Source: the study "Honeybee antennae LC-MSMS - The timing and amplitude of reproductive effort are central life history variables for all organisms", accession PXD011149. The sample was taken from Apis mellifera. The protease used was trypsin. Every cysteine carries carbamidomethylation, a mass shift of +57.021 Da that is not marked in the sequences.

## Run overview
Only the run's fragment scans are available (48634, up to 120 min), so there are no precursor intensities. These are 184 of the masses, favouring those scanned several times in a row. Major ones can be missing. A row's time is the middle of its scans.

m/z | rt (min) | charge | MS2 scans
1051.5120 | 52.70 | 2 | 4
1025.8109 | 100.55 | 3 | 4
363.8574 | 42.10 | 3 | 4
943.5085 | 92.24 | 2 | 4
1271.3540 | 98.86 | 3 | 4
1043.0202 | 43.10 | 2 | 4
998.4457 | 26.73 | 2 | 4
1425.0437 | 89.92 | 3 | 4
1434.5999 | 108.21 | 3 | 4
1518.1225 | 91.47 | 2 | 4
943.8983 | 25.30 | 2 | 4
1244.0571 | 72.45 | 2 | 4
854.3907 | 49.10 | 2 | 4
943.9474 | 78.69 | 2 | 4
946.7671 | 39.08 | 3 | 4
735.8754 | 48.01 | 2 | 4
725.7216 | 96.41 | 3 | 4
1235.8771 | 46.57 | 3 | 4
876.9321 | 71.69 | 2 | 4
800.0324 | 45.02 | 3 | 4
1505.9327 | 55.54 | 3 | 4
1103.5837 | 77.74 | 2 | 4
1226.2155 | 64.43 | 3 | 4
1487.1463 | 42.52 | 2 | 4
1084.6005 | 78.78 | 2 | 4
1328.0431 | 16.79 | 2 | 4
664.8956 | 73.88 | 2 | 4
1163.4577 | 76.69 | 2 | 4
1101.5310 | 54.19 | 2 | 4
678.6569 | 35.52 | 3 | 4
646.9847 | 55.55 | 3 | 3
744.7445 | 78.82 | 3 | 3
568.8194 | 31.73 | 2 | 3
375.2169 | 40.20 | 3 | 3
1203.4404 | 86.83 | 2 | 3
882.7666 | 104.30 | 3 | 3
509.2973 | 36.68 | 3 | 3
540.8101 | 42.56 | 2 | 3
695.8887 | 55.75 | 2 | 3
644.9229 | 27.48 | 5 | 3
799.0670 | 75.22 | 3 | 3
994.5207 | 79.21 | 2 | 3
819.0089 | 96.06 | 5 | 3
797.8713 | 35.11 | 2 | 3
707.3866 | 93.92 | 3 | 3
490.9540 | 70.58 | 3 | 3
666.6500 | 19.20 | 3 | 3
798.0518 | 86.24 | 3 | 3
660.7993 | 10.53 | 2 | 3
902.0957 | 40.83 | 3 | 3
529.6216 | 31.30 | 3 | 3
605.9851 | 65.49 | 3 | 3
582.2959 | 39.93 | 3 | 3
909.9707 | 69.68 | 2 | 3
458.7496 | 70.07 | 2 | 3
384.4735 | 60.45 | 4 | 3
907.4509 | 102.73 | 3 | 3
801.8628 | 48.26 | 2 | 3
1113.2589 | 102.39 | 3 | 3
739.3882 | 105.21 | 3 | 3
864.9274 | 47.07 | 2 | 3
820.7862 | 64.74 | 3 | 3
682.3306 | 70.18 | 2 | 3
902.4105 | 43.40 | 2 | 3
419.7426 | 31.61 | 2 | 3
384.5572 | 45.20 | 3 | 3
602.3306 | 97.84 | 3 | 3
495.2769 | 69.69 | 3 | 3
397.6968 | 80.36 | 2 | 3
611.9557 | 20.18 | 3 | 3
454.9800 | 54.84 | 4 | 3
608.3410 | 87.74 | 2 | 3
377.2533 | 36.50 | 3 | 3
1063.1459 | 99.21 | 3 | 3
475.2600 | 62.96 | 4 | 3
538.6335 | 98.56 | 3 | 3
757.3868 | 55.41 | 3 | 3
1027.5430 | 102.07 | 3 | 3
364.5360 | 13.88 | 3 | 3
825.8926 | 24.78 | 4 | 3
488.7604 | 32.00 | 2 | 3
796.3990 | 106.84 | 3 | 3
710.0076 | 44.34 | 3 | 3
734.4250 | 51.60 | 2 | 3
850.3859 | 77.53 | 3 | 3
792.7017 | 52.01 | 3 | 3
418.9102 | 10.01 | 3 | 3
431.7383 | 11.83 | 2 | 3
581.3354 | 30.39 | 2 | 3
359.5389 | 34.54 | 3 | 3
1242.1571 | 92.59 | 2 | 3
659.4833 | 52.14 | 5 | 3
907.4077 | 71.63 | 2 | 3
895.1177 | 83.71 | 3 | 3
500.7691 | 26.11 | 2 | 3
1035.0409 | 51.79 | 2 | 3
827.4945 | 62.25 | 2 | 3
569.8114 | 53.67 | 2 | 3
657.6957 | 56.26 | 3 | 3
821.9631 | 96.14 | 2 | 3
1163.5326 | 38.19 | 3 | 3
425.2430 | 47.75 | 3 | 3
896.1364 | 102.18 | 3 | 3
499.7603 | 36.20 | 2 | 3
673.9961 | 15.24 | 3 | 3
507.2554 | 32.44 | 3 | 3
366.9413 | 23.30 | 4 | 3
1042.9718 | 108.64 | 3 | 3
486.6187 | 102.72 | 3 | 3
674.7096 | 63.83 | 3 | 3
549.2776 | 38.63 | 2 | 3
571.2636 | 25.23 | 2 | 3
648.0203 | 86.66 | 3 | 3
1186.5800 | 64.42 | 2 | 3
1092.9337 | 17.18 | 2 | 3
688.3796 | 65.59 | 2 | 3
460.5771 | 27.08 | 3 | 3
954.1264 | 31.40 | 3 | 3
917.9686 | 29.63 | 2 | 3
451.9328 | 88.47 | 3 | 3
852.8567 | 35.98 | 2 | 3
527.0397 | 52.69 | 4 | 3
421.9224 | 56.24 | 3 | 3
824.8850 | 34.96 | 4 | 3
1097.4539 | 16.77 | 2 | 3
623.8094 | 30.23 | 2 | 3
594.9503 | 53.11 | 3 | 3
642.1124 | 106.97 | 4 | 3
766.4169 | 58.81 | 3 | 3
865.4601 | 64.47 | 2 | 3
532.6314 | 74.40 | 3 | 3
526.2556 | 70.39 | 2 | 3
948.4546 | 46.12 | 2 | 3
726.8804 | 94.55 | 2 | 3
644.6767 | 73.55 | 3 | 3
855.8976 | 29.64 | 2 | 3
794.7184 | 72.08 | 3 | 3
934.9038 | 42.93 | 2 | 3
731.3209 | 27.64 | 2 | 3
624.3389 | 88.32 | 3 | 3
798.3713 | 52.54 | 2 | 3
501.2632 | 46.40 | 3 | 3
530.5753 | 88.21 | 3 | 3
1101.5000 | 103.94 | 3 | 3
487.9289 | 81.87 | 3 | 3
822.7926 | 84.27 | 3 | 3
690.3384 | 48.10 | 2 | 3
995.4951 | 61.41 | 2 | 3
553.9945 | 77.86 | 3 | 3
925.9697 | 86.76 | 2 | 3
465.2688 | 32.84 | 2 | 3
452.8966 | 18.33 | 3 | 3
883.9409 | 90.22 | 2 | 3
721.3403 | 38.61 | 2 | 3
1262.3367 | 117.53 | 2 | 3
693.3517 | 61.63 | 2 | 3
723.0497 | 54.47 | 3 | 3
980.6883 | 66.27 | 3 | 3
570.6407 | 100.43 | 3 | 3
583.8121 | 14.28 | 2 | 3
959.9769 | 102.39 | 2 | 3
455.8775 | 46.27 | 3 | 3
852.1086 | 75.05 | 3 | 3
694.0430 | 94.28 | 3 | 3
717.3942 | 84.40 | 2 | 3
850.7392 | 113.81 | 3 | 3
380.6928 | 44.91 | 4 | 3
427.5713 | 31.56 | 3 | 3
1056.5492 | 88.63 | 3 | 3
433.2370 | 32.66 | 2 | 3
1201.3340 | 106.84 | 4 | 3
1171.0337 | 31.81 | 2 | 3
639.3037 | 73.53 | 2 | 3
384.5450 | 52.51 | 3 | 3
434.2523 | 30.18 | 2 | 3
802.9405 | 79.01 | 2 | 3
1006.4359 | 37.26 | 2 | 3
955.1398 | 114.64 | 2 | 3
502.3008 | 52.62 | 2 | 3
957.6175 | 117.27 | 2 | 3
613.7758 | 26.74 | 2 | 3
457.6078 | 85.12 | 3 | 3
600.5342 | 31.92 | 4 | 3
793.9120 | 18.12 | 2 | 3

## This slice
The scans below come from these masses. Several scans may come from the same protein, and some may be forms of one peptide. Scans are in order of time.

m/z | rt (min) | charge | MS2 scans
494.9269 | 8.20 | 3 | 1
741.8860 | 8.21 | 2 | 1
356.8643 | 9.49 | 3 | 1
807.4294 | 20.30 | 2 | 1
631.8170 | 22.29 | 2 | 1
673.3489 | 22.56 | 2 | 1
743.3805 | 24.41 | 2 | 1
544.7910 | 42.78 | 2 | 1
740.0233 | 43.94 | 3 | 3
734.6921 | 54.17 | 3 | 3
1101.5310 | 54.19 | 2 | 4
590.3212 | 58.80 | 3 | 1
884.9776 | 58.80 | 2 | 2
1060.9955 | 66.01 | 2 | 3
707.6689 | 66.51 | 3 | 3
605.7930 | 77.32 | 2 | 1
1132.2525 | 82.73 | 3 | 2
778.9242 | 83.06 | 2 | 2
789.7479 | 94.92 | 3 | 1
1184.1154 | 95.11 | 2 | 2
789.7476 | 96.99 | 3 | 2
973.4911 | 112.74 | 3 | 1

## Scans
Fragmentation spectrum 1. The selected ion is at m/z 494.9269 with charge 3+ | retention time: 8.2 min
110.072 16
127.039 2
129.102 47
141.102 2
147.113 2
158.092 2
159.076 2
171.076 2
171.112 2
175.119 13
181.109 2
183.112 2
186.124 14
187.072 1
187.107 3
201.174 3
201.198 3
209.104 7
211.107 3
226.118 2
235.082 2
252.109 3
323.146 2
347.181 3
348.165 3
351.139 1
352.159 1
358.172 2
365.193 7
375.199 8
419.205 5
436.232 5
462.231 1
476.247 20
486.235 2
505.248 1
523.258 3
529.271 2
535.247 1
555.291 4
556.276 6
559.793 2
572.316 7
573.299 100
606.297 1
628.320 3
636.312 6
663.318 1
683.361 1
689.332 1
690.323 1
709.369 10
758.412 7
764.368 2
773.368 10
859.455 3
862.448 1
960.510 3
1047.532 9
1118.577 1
Interpreted peaks: 175.119 y1, 375.199 y3, 476.247 y4, 573.299 y5, 758.412 y7, 859.455 y8, 960.510 y9, 1047.532 y10, 1118.577 y11, 559.793 y11²⁺, 628.320 y12²⁺, 365.193 b3, 436.232 b4, 523.258 b5, 158.092 y1-NH3, 358.172 y3-NH3, 555.291 y5-H2O, 556.276 y5-NH3, 211.107 b2-NH3, 347.181 b3-H2O, 348.165 b3-NH3, 419.205 b4-NH3, 505.248 b5-H2O, 606.297 b6-H2O, 764.368 b8-H2O, 159.076 int. AS, 181.109 int. HA-CO, 186.124 int. GK, 209.104 int. HA, 252.109 int. NH, 323.146 int. NHA, 110.072 H immonium
ID: LNHASTTGKPTAER
Probability correct: 99%

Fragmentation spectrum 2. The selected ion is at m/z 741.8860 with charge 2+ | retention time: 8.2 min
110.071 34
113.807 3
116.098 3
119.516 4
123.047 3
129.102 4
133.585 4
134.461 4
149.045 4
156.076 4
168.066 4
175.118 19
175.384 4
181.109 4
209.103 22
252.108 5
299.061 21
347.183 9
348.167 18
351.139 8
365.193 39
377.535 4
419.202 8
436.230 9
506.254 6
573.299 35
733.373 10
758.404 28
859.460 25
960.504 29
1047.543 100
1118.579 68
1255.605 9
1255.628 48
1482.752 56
Same neutral mass as scan 1, in a different charge state and at about the same time. The peaks in common include that scan's b3, b4, y1, y5, y8, y9, y10 and y11.
Interpreted peaks: 175.118 y1, 573.299 y5, 859.460 y8, 960.504 y9, 1047.543 y10, 1118.579 y11, 1255.628 y12, 365.193 b3, 436.230 b4, 347.183 b3-H2O, 348.167 b3-NH3, 419.202 b4-NH3, 733.373 precursor-NH3²⁺, 181.109 int. HA-CO, 209.103 int. HA, 252.108 int. NH, 110.071 H immonium
ID: LNHASTTGKPTAER
Probability correct: 99%

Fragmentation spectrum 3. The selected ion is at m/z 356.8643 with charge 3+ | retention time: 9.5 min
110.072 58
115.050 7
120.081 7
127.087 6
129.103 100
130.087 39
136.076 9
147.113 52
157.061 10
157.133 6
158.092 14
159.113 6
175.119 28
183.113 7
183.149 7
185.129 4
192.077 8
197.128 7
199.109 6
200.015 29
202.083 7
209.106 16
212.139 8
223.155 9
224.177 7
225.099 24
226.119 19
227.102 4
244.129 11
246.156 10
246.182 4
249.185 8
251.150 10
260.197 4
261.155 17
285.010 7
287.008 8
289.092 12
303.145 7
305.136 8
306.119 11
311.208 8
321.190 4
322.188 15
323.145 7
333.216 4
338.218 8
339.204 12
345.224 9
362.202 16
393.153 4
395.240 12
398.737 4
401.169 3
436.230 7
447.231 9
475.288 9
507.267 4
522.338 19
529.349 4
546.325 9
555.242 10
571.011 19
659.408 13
Interpreted peaks: 147.113 y1, 261.155 y2, 362.202 y3, 475.288 y4, 546.325 y5, 659.408 y6, 398.737 y7²⁺, 202.083 b2, 129.103 y1-H2O, 130.087 y1-NH3, 244.129 y2-NH3, 393.153 b4-NH3, 322.188 int. AHI, 323.145 int. NAH, 436.230 int. NAHI, 110.072 H immonium
ID: SNAHIALTNK
Probability correct: 99%

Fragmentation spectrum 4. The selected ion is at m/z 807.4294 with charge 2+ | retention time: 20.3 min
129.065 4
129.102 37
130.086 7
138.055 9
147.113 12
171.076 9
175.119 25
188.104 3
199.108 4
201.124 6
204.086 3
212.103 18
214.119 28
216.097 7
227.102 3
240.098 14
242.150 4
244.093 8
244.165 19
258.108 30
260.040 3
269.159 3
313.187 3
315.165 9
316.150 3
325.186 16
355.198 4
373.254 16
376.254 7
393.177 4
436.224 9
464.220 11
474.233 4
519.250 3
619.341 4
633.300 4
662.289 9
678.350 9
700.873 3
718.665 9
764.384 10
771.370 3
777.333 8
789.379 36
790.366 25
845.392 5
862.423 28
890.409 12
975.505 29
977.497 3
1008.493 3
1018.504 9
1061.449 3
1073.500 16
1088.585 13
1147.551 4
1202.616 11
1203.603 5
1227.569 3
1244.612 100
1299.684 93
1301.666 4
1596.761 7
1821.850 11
Interpreted peaks: 147.113 y1, 376.254 y3, 619.341 y5, 862.423 y7, 975.505 y8, 1088.585 y9, 1202.616 y10, 1299.684 y11, 700.873 y12²⁺, 214.119 b2, 315.165 b3, 129.102 y1-H2O, 130.086 y1-NH3, 845.392 y7-NH3, 977.497 b9-H2O, 325.186 int. PNL
ID: VNTPNLLNENETKK
Probability correct: 99%
Further peaks fit a co-eluting peptide: EQIPEKLEESQER, charge 2, m/z 807.90; its peaks: 175.119 y1, 258.108 b2, 519.250 y4, 777.333 y6, 1147.551 y9, 1244.612 y10

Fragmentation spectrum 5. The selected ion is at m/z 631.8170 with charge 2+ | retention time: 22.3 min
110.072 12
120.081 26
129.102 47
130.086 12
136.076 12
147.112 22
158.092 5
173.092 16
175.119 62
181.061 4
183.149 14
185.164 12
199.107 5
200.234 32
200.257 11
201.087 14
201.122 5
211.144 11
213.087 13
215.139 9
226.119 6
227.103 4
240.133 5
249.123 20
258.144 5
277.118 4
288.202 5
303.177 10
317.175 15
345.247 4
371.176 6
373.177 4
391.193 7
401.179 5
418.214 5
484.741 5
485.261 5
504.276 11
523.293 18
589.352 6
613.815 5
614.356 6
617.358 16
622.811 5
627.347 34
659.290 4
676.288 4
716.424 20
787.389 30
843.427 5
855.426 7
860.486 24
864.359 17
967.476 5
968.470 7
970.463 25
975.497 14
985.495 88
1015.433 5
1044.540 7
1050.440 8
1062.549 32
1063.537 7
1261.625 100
Interpreted peaks: 175.119 y1, 391.193 y3, 504.276 y4, 617.358 y5, 716.424 y6, 860.486 y8, 975.497 y9, 1062.549 y10, 201.087 b2, 158.092 y1-NH3, 373.177 y3-H2O, 1044.540 y10-H2O, 173.092 a2, 622.811 precursor-H2O²⁺
ID: AESDGSVLLESR
Probability correct: 99%

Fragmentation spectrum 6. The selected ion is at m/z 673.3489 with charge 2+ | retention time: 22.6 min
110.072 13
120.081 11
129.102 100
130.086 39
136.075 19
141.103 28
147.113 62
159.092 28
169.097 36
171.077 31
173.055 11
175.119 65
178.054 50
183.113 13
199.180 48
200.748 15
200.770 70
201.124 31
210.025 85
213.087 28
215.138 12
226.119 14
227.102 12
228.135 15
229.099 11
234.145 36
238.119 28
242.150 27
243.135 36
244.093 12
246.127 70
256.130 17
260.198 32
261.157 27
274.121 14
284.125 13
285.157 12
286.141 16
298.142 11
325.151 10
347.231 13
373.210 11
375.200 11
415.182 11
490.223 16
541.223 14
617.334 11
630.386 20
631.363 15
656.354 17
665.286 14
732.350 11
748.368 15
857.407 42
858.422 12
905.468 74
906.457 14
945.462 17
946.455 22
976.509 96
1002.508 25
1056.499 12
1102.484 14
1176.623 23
Interpreted peaks: none
ID: unknown

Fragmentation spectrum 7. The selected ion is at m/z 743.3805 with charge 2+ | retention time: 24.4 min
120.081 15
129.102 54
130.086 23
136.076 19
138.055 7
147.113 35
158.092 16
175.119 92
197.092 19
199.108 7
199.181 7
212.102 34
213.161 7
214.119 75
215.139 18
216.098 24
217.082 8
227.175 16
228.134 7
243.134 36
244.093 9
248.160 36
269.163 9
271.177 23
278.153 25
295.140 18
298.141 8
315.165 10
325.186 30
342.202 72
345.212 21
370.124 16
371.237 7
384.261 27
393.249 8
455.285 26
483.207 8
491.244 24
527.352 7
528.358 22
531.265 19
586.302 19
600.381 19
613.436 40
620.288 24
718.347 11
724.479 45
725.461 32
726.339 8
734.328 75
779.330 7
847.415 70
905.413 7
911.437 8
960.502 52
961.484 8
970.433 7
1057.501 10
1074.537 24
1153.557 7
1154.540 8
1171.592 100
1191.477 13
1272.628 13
Against scan 4, the neutral mass is about 128.10 Da lighter. The peaks in common include scan 4's b2, b3 and y1. Shifted by that mass: scan 4's y3 to 248.160 (y2 here), y5 to 491.244 (y4 here), y7 to 734.328 (y6 here), y8 to 847.415 (y7 here), y9 to 960.502 (y8 here).
Interpreted peaks: 147.113 y1, 248.160 y2, 491.244 y4, 620.288 y5, 734.328 y6, 847.415 y7, 960.502 y8, 1074.537 y9, 1171.592 y10, 586.302 y10²⁺, 1272.628 y11, 214.119 b2, 315.165 b3, 129.102 y1-H2O, 130.086 y1-NH3, 1057.501 y9-NH3, 197.092 b2-NH3, 298.141 b3-NH3, 325.186 int. PNL
ID: VNTPNLLNENETK
Probability correct: 99%

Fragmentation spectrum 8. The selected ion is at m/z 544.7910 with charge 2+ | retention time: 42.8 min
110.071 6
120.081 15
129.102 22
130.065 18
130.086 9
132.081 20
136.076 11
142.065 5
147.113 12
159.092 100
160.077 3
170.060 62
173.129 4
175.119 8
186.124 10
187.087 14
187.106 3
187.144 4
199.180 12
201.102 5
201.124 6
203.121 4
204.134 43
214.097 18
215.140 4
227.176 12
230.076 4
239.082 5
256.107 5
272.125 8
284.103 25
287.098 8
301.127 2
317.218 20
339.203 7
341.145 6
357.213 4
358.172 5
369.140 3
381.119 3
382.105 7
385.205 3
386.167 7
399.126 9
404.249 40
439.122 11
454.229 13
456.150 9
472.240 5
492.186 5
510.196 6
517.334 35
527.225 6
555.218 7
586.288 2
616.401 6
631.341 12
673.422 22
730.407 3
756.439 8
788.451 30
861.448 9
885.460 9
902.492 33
Interpreted peaks: 147.113 y1, 204.134 y2, 317.218 y3, 404.249 y4, 517.334 y5, 616.401 y6, 673.422 y7, 788.451 y8, 902.492 y9, 301.127 b2, 129.102 y1-H2O, 130.086 y1-NH3, 186.124 y2-H2O, 187.106 y2-NH3, 284.103 b2-NH3, 399.126 b3-NH3, 456.150 b4-NH3, 555.218 b5-NH3, 173.129 int. LS-CO, 201.124 int. LS, 230.076 int. ND, 272.125 int. DGV, 287.098 int. NDG, 357.213 int. GVLS, 385.205 int. DGVL, 386.167 int. NDGV, 159.092 W immonium
ID: WNDGVLSIGK
Probability correct: 99%

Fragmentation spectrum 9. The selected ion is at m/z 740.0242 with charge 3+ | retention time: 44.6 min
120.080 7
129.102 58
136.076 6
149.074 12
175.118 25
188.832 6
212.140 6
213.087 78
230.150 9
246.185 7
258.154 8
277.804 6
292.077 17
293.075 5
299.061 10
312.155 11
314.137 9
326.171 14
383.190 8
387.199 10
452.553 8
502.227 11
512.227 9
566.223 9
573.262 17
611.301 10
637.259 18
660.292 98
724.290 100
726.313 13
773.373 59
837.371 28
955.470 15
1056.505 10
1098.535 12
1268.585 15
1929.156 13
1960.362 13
Interpreted peaks: 175.118 y1, 566.223 y4, 637.259 y5, 724.290 y6, 837.371 y7, 230.150 b2, 955.470 b9, 1056.505 b10, 1268.585 b12, 258.154 y2-CH4SO, 387.199 y3-CH4SO, 502.227 y4-CH4SO, 660.292 y6-CH4SO, 773.373 y7-CH4SO, 1098.535 y10-CH4SO, 573.262 y10-NH3²⁺, 212.140 b2-H2O, 312.155 int. PDV, 326.171 int. PDI, 383.190 int. PDVA, 611.301 int. PDVAEV
ID: TKPDVAEVDTPDILSADEM(+15.99)R
Probability correct: 90%

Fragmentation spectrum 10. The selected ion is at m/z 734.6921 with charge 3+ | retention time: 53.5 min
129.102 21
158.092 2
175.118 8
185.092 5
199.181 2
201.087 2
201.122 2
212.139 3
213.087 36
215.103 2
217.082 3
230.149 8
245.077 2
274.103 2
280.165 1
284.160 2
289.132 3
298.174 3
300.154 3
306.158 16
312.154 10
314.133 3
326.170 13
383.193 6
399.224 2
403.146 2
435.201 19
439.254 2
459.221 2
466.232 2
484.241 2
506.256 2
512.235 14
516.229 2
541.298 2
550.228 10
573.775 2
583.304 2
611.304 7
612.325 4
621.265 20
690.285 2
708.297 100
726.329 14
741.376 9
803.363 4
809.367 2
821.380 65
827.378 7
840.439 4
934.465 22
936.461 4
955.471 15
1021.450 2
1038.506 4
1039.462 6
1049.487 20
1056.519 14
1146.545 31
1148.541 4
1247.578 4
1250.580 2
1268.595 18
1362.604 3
Compared with scan 9, the neutral mass is about 16.00 Da lighter. The peaks in common include scan 9's b2, b9, b10, b12 and y1. Moved by the same mass: that scan's y4 to 550.228, y5 to 621.265, y6 to 708.297, y7 to 821.380.
Interpreted peaks: 175.118 y1, 306.158 y2, 435.201 y3, 550.228 y4, 621.265 y5, 708.297 y6, 821.380 y7, 934.465 y8, 1049.487 y9, 1146.545 y10, 573.775 y10²⁺, 230.149 b2, 541.298 b5, 741.376 b7, 840.439 b8, 955.471 b9, 1056.519 b10, 1268.595 b12, 158.092 y1-NH3, 289.132 y2-NH3, 690.285 y6-H2O, 803.363 y7-H2O, 459.221 y8-NH3²⁺, 212.139 b2-H2O, 1038.506 b10-H2O, 1250.580 b12-H2O, 185.092 int. PD-CO, 201.087 int. AE, 201.122 int. LS, 213.087 int. PD, 215.103 int. DV, 217.082 int. DT, 245.077 int. DE, 274.103 int. SAD, 300.154 int. VAE, 312.154 int. PDV, 314.133 int. DTP, 326.170 int. PDI, 383.193 int. PDVA, 399.224 int. VAEV, 403.146 int. SADE, 439.254 int. PDIL, 512.235 int. PDVAE, 611.304 int. PDVAEV
ID: TKPDVAEVDTPDILSADEMR
Probability correct: 98%

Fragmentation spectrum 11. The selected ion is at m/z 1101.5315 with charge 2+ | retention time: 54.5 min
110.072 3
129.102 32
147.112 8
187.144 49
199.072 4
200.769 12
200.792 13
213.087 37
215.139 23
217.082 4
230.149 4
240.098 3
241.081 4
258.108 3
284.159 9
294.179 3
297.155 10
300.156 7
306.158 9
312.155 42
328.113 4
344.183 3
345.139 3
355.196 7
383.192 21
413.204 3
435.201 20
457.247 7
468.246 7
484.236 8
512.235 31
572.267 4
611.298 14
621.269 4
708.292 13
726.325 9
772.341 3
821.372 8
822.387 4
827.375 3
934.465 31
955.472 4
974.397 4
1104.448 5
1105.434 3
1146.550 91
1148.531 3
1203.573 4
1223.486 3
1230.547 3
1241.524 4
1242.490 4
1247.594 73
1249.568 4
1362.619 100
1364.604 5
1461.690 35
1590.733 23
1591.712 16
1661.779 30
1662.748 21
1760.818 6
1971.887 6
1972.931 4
Same neutral mass as scan 10, at another charge. The peaks in common include scan 10's b9, y2, y3, y5, y6, y7, y8 and y10.
Interpreted peaks: 306.158 y2, 435.201 y3, 621.269 y5, 708.292 y6, 821.372 y7, 934.465 y8, 1146.550 y10, 1247.594 y11, 1362.619 y12, 1461.690 y13, 1590.733 y14, 1661.779 y15, 1760.818 y16, 1972.931 y18, 230.149 b2, 955.472 b9, 1230.547 y11-NH3, 822.387 y15-H2O²⁺, 199.072 int. DT-H2O, 213.087 int. PD, 217.082 int. DT, 300.156 int. VAE, 312.155 int. PDV, 383.192 int. PDVA, 413.204 int. VDTP, 512.235 int. PDVAE
ID: TKPDVAEVDTPDILSADEMR
Probability correct: 98%

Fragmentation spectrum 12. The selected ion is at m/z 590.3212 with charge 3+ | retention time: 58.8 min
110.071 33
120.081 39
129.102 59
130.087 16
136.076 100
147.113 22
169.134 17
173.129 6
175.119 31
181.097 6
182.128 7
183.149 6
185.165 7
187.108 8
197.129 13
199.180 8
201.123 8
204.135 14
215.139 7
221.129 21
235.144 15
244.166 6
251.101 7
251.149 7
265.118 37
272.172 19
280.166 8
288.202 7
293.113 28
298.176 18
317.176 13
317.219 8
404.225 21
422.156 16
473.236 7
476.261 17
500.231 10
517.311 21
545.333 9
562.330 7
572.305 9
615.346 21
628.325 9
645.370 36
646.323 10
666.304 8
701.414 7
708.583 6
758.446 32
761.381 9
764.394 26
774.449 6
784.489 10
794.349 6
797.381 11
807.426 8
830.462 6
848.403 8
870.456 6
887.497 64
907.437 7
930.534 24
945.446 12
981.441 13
Interpreted peaks: 147.113 y1, 204.135 y2, 317.219 y3, 545.333 y5, 701.414 y7, 830.462 y8, 562.330 y11²⁺, 646.323 b6, 129.102 y1-H2O, 130.087 y1-NH3, 187.108 y2-NH3, 235.144 a2, 136.076 Y immonium
ID: YVNPTAPPVEGVIDIGK
Probability correct: 90%

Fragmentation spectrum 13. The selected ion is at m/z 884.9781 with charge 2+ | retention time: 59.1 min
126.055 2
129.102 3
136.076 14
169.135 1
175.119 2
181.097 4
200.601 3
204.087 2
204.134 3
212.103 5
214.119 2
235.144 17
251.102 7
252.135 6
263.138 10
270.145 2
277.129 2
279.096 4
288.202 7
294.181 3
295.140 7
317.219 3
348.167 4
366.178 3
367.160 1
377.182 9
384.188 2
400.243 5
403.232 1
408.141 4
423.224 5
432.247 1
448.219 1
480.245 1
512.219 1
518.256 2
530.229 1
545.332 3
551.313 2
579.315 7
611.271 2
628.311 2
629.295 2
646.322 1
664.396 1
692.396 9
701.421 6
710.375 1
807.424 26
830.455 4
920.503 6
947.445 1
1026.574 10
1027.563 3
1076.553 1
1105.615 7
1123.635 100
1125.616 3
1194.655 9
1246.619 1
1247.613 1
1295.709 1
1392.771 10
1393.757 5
Same neutral mass as scan 12, in a different charge state and at about the same time. Recurring here: that scan's b6, y2, y3, y5, y7 and y8.
Interpreted peaks: 204.134 y2, 317.219 y3, 432.247 y4, 545.332 y5, 701.421 y7, 830.455 y8, 1026.574 y10, 1123.635 y11, 1194.655 y12, 1295.709 y13, 1392.771 y14, 263.138 b2, 377.182 b3, 646.322 b6, 129.102 y1-H2O, 1105.615 y11-H2O, 628.311 b6-H2O, 629.295 b6-NH3, 235.144 a2, 212.103 int. NP, 214.119 int. VN, 252.135 int. PTA-H2O, 270.145 int. PTA, 294.181 int. PPV, 384.188 int. NPTA, 423.224 int. PPVE, 480.245 int. PPVEG, 579.315 int. PPVEGV, 136.076 Y immonium
ID: YVNPTAPPVEGVIDIGK
Probability correct: 99%

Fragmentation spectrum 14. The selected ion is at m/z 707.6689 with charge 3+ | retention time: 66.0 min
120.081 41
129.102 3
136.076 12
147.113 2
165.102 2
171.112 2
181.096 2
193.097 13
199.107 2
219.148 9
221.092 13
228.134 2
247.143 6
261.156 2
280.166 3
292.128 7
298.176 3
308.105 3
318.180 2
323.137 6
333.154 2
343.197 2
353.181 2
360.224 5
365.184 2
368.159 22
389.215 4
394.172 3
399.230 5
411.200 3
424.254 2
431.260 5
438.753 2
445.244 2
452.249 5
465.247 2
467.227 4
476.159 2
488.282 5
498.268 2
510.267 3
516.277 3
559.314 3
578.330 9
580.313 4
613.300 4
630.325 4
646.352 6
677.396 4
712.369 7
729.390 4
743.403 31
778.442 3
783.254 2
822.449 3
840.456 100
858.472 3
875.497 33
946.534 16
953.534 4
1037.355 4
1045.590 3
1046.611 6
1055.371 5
Interpreted peaks: 147.113 y1, 261.156 y3, 389.215 y4, 488.282 y5, 559.314 y6, 280.166 y6²⁺, 646.352 y7, 743.403 y8, 840.456 y9, 953.534 y10, 308.105 b2, 783.254 b5, 1055.371 b9, 129.102 y1-H2O, 822.449 y9-H2O, 1037.355 b9-H2O, 171.112 int. GI, 228.134 int. VQ, 353.181 int. PPSA, 452.249 int. PPSAV, 476.159 int. WCE, 120.081 F immonium
ID: FCWCEASGGIIPPSAVQGGK
Probability correct: 99%

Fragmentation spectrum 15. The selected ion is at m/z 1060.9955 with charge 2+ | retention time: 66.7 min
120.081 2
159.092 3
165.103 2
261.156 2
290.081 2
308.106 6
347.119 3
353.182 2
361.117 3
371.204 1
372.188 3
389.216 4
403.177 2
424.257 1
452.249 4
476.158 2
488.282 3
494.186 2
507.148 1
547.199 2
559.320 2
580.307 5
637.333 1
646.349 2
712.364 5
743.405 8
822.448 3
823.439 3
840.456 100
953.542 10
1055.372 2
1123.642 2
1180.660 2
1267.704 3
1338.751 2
The same neutral mass as scan 14, in a different charge state. Recurring here: that scan's y3, y4, y5, y6, y7, y8, y9 and y10.
Interpreted peaks: 261.156 y3, 389.216 y4, 488.282 y5, 559.320 y6, 646.349 y7, 743.405 y8, 840.456 y9, 953.542 y10, 1123.642 y12, 1180.660 y13, 1267.704 y14, 1338.751 y15, 308.106 b2, 494.186 b3, 1055.372 b9, 371.204 y4-H2O, 372.188 y4-NH3, 822.448 y9-H2O, 823.439 y9-NH3, 290.081 int. CE, 347.119 int. CW, 353.182 int. PPSA, 361.117 int. CEA, 452.249 int. PPSAV, 476.158 int. WCE, 507.148 int. CWC, 547.199 int. WCEA, 580.307 int. PPSAVQ, 120.081 F immonium, 159.092 W immonium
ID: FCWCEASGGIIPPSAVQGGK
Probability correct: 99%

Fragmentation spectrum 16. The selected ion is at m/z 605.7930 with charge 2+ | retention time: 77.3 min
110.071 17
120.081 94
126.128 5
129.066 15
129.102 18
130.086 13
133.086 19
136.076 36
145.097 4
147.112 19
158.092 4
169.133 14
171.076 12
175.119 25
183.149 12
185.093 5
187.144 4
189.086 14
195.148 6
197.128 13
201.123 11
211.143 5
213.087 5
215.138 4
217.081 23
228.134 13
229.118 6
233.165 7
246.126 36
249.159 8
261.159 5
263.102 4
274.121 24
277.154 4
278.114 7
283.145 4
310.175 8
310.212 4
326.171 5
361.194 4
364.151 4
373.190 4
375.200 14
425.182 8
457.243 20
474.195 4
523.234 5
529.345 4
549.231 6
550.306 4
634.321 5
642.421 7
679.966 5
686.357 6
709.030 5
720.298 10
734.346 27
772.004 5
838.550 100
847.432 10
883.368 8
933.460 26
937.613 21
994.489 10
Interpreted peaks: 147.112 y1, 310.175 y2, 457.243 y3, 734.346 y5, 847.432 y6, 994.489 y7, 217.081 b2, 364.151 b3, 129.102 y1-H2O, 130.086 y1-NH3, 189.086 a2, 375.200 int. FLN, 425.182 int. NYF, 120.081 F immonium, 136.076 Y immonium
ID: TDFLNYFYK
Probability correct: 99%

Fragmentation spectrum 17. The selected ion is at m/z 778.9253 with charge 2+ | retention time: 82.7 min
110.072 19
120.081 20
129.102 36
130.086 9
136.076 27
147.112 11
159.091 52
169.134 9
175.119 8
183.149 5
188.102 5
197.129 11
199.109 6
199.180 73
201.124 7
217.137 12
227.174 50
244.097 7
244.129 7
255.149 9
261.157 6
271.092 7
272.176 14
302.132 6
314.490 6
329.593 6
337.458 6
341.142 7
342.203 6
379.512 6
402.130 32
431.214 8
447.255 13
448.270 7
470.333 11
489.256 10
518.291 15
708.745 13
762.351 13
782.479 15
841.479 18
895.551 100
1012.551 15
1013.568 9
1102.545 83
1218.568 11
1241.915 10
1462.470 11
Interpreted peaks: 147.112 y1, 261.157 y2, 447.255 y4, 518.291 y5, 1102.545 y10, 227.174 b2, 129.102 y1-H2O, 130.086 y1-NH3, 244.129 y2-NH3, 199.180 a2, 341.142 int. PEN, 342.203 int. LLD
ID: LLLDPENMLASVNK
Probability correct: 90%

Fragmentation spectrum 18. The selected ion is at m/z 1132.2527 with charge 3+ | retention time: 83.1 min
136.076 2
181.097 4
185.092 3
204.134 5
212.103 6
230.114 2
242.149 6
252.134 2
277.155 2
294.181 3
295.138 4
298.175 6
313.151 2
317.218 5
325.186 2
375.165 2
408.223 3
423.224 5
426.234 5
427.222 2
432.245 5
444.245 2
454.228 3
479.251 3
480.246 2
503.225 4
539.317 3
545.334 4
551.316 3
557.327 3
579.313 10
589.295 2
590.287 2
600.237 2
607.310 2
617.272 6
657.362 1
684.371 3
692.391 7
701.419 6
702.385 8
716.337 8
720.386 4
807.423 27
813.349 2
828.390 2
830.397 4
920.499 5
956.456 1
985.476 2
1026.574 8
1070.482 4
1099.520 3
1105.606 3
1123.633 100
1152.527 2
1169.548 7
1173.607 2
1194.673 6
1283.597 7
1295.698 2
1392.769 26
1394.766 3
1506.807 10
Interpreted peaks: 204.134 y2, 317.218 y3, 432.245 y4, 545.334 y5, 701.419 y7, 1026.574 y10, 1123.633 y11, 1194.673 y12, 1295.698 y13, 1392.769 y14, 1506.807 y15, 242.149 b2, 444.245 b4, 557.327 b5, 720.386 b6, 1173.607 b11, 1105.606 y11-H2O, 325.186 b3-H2O, 426.234 b4-H2O, 427.222 b4-NH3, 539.317 b5-H2O, 702.385 b6-H2O, 692.391 a6, 185.092 int. PS, 212.103 int. PN, 230.114 int. QT, 277.155 int. LY, 294.181 int. PPV, 295.138 int. NPT-H2O, 313.151 int. NPT, 375.165 int. PNY, 423.224 int. PPVE, 454.228 int. PSPTA, 479.251 int. TTLY, 480.246 int. PPVEG, 503.225 int. PNYQ, 579.313 int. PPVEGV, 716.337 int. PNYQNV, 136.076 Y immonium
ID: LQTTLYPSPTAPNYQNVNPTAPPVEGVIDIGK
Probability correct: 98%

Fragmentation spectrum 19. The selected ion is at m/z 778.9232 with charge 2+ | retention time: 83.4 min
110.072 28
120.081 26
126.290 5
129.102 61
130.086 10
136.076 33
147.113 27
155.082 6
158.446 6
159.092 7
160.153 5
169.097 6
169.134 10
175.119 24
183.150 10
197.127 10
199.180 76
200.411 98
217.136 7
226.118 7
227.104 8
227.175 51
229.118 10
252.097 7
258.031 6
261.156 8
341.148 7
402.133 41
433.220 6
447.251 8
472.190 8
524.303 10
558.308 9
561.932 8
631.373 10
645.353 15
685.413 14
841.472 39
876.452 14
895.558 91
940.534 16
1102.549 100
Same precursor as scan 17. Shared peaks include that scan's b2, y1, y2, y4 and y10.
Interpreted peaks: 147.113 y1, 261.156 y2, 447.251 y4, 631.373 y6, 876.452 y8, 1102.549 y10, 227.175 b2, 129.102 y1-H2O, 130.086 y1-NH3, 199.180 a2
ID: LLLDPENMLASVNK
Probability correct: 99%
Further peaks fit a co-eluting peptide: KVGSSVSPVVELTENNGLYTLK, charge 3, m/z 778.76; its peaks: 524.303 y4, 645.353 b7, 841.472 b9, 940.534 b10

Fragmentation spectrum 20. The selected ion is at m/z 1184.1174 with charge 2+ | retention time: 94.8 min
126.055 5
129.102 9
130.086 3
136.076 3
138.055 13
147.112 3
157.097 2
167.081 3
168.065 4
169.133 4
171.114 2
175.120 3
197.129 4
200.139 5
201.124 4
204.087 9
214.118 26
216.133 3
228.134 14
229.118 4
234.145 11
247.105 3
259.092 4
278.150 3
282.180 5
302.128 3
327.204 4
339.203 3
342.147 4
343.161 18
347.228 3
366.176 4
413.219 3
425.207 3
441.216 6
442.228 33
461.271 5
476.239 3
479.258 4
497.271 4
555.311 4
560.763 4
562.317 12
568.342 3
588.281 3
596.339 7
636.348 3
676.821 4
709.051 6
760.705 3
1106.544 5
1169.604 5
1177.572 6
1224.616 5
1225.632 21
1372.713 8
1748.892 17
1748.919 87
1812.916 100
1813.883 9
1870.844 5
Interpreted peaks: 147.112 y1, 234.145 y2, 347.228 y3, 461.271 y4, 562.317 y5, 1225.632 y12, 1372.713 y13, 1812.916 y17, 214.118 b2, 327.204 b3, 442.228 b4, 555.311 b5, 129.102 y1-H2O, 130.086 y1-NH3, 216.133 y2-H2O, 1748.919 y17-CH4SO, 425.207 b4-NH3, 200.139 int. NL-CO, 201.124 int. IS, 228.134 int. NL, 229.118 int. LD, 342.147 int. PPM(+15.99), 343.161 int. NLD, 441.216 int. PPM(+15.99)V, 588.281 int. PPM(+15.99)VF
ID: VNLDIPPM(+15.99)VFGSGFTTITNISK
Probability correct: 99%

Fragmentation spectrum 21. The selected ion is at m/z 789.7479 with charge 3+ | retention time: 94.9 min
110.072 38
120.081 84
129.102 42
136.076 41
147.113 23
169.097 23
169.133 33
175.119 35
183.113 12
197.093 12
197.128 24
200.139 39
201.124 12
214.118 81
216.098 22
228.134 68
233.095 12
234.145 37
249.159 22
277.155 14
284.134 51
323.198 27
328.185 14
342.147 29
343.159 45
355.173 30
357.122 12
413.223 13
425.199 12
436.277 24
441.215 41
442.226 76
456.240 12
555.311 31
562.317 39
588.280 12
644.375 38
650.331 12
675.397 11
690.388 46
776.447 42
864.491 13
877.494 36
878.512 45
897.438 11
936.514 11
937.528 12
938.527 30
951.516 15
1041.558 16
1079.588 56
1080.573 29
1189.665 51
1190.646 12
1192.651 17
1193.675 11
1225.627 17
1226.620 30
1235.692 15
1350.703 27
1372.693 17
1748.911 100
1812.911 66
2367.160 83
Same neutral mass as scan 20, at another charge and at about the same time. Recurring here: scan 20's b4, b5, y1, y2, y5, y12, y13 and y17.
Interpreted peaks: 147.113 y1, 234.145 y2, 562.317 y5, 675.397 y6, 776.447 y7, 877.494 y8, 1225.627 y12, 1372.693 y13, 1812.911 y17, 214.118 b2, 442.226 b4, 555.311 b5, 129.102 y1-H2O, 1748.911 y17-CH4SO, 197.093 b2-NH3, 425.199 b4-NH3, 342.147 int. PPM(+15.99), 343.159 int. NLD, 441.215 int. PPM(+15.99)V, 456.240 int. NLDI, 588.280 int. PPM(+15.99)VF, 120.081 F immonium
ID: VNLDIPPM(+15.99)VFGSGFTTITNISK
Probability correct: 99%

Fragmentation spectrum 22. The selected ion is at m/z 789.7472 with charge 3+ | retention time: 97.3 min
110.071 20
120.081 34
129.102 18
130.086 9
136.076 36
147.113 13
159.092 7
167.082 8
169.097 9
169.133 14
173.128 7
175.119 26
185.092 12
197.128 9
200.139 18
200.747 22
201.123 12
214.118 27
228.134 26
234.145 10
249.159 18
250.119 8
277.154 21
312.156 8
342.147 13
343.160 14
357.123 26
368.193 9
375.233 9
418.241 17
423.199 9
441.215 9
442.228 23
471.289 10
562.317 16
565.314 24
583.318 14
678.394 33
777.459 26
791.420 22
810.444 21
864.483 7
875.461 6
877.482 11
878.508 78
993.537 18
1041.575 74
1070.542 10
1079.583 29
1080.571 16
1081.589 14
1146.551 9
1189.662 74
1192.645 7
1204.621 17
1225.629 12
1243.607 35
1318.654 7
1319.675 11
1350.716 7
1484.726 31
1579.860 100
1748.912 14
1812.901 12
The same neutral mass as scan 20, in a different charge state, but 3 min later. Recurring here: that scan's b2, b4, y1, y2, y5, y12 and y17.
Interpreted peaks: 147.113 y1, 234.145 y2, 562.317 y5, 877.482 y8, 1081.589 y10, 1225.629 y12, 1812.901 y17, 214.118 b2, 442.228 b4, 129.102 y1-H2O, 130.086 y1-NH3, 1748.912 y17-CH4SO, 120.081 F immonium
ID: VNLDIPPM(+15.99)VFGSGFTTITNISK
Probability correct: 90%

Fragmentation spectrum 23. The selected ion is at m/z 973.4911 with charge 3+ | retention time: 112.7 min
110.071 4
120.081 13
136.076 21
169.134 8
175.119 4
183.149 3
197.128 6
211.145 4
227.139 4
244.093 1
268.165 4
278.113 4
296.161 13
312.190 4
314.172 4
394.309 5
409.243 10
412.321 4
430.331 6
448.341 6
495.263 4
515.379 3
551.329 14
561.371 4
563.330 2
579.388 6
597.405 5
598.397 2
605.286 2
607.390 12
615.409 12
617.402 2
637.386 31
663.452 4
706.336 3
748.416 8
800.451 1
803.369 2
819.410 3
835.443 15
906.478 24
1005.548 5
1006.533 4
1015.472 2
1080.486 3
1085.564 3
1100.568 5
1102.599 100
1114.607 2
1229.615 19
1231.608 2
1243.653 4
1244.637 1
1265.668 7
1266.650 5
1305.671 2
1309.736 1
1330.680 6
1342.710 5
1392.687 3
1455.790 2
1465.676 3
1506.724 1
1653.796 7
Interpreted peaks: 175.119 y1, 563.330 y4, 748.416 y6, 835.443 y7, 906.478 y8, 1005.548 y9, 1102.599 y10, 1265.668 y11, 227.139 b2, 314.172 b3, 1229.615 b11, 1392.687 b12, 1506.724 b13, 1653.796 b14, 1085.564 y10-NH3, 296.161 b3-H2O, 409.243 b4-H2O, 169.134 int. PV-CO, 197.128 int. PV, 268.165 int. PVA, 278.113 int. YN, 120.081 F immonium, 136.076 Y immonium
ID: (+42.01)-AISLSTEDKLEYNFYPVASGQLQFR
Probability correct: 99%

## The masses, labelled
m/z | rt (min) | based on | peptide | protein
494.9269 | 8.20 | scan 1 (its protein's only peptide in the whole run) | LNHASTTGKPTAER | tRNA selenocysteine-associated protein 1 (A0A7M7R7R0) (rests on one peptide)
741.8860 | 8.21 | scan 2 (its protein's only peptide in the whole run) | LNHASTTGKPTAER | tRNA selenocysteine-associated protein 1 (A0A7M7R7R0) (rests on one peptide)
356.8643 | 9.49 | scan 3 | SNAHIALTNK | Uncharacterized protein LOC412543 isoform X1 (A0A7M7R7L3)
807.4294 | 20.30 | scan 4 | VNTPNLLNENETKK | Uncharacterized protein LOC412543 isoform X1 (A0A7M7R7L3)
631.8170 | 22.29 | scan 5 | AESDGSVLLESR | Serine/threonine-protein phosphatase 4 regulatory subunit 3 isoform X1 (A0A7M7GVE2)
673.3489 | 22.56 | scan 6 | unknown | -
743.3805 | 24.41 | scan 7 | VNTPNLLNENETK | Uncharacterized protein LOC412543 isoform X1 (A0A7M7R7L3)
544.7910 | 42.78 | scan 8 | WNDGVLSIGK | Uncharacterized protein LOC412543 isoform X1 (A0A7M7R7L3)
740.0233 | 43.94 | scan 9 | TKPDVAEVDTPDILSADEM(+15.99)R | Uncharacterized protein LOC412543 isoform X1 (A0A7M7R7L3)
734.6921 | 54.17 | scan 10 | TKPDVAEVDTPDILSADEMR | Uncharacterized protein LOC412543 isoform X1 (A0A7M7R7L3)
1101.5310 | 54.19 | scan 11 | TKPDVAEVDTPDILSADEMR | Uncharacterized protein LOC412543 isoform X1 (A0A7M7R7L3)
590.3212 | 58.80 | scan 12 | YVNPTAPPVEGVIDIGK | a variant or close relative of Uncharacterized protein LOC412543 isoform X1 (A0A7M7R7L3)
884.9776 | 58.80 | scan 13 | YVNPTAPPVEGVIDIGK | a variant or close relative of Uncharacterized protein LOC412543 isoform X1 (A0A7M7R7L3)
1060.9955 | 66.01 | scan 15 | FCWCEASGGIIPPSAVQGGK | Uncharacterized protein LOC412543 isoform X1 (A0A7M7R7L3)
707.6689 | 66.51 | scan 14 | FCWCEASGGIIPPSAVQGGK | Uncharacterized protein LOC412543 isoform X1 (A0A7M7R7L3)
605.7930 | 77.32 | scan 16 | TDFLNYFYK | Serine/threonine-protein phosphatase 4 regulatory subunit 3 isoform X1 (A0A7M7GVE2)
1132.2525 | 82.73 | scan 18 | LQTTLYPSPTAPNYQNVNPTAPPVEGVIDIGK | Uncharacterized protein LOC412543 isoform X1 (A0A7M7R7L3)
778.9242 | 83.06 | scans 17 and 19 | LLLDPENMLASVNK | Serine/threonine-protein phosphatase 4 regulatory subunit 3 isoform X1 (A0A7M7GVE2)
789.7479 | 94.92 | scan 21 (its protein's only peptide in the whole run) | VNLDIPPM(+15.99)VFGSGFTTITNISK | Uncharacterized protein LOC552320 (A0A7M7GY32) (rests on one peptide)
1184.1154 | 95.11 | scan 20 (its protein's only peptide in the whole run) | VNLDIPPM(+15.99)VFGSGFTTITNISK | Uncharacterized protein LOC552320 (A0A7M7GY32) (rests on one peptide)
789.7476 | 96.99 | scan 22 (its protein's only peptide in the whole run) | VNLDIPPM(+15.99)VFGSGFTTITNISK | Uncharacterized protein LOC552320 (A0A7M7GY32) (rests on one peptide)
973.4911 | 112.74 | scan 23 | (+42.01)-AISLSTEDKLEYNFYPVASGQLQFR | Uncharacterized protein LOC412543 isoform X1 (A0A7M7R7L3)

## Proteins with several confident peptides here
- Scans 3, 4, 7, 8, 9, 10, 11, 12, 13, 14, 15, 18 and 23: 9 peptides of Uncharacterized protein LOC412543 isoform X1 (412543, A0A7M7R7L3) or of its close relatives.
- Scans 5, 16, 17 and 19: 3 peptides of Serine/threonine-protein phosphatase 4 regulatory subunit 3 isoform X1 (410056, A0A7M7GVE2). These scans cover residues 44-55, 443-456 and 460-468 of its 812 residues.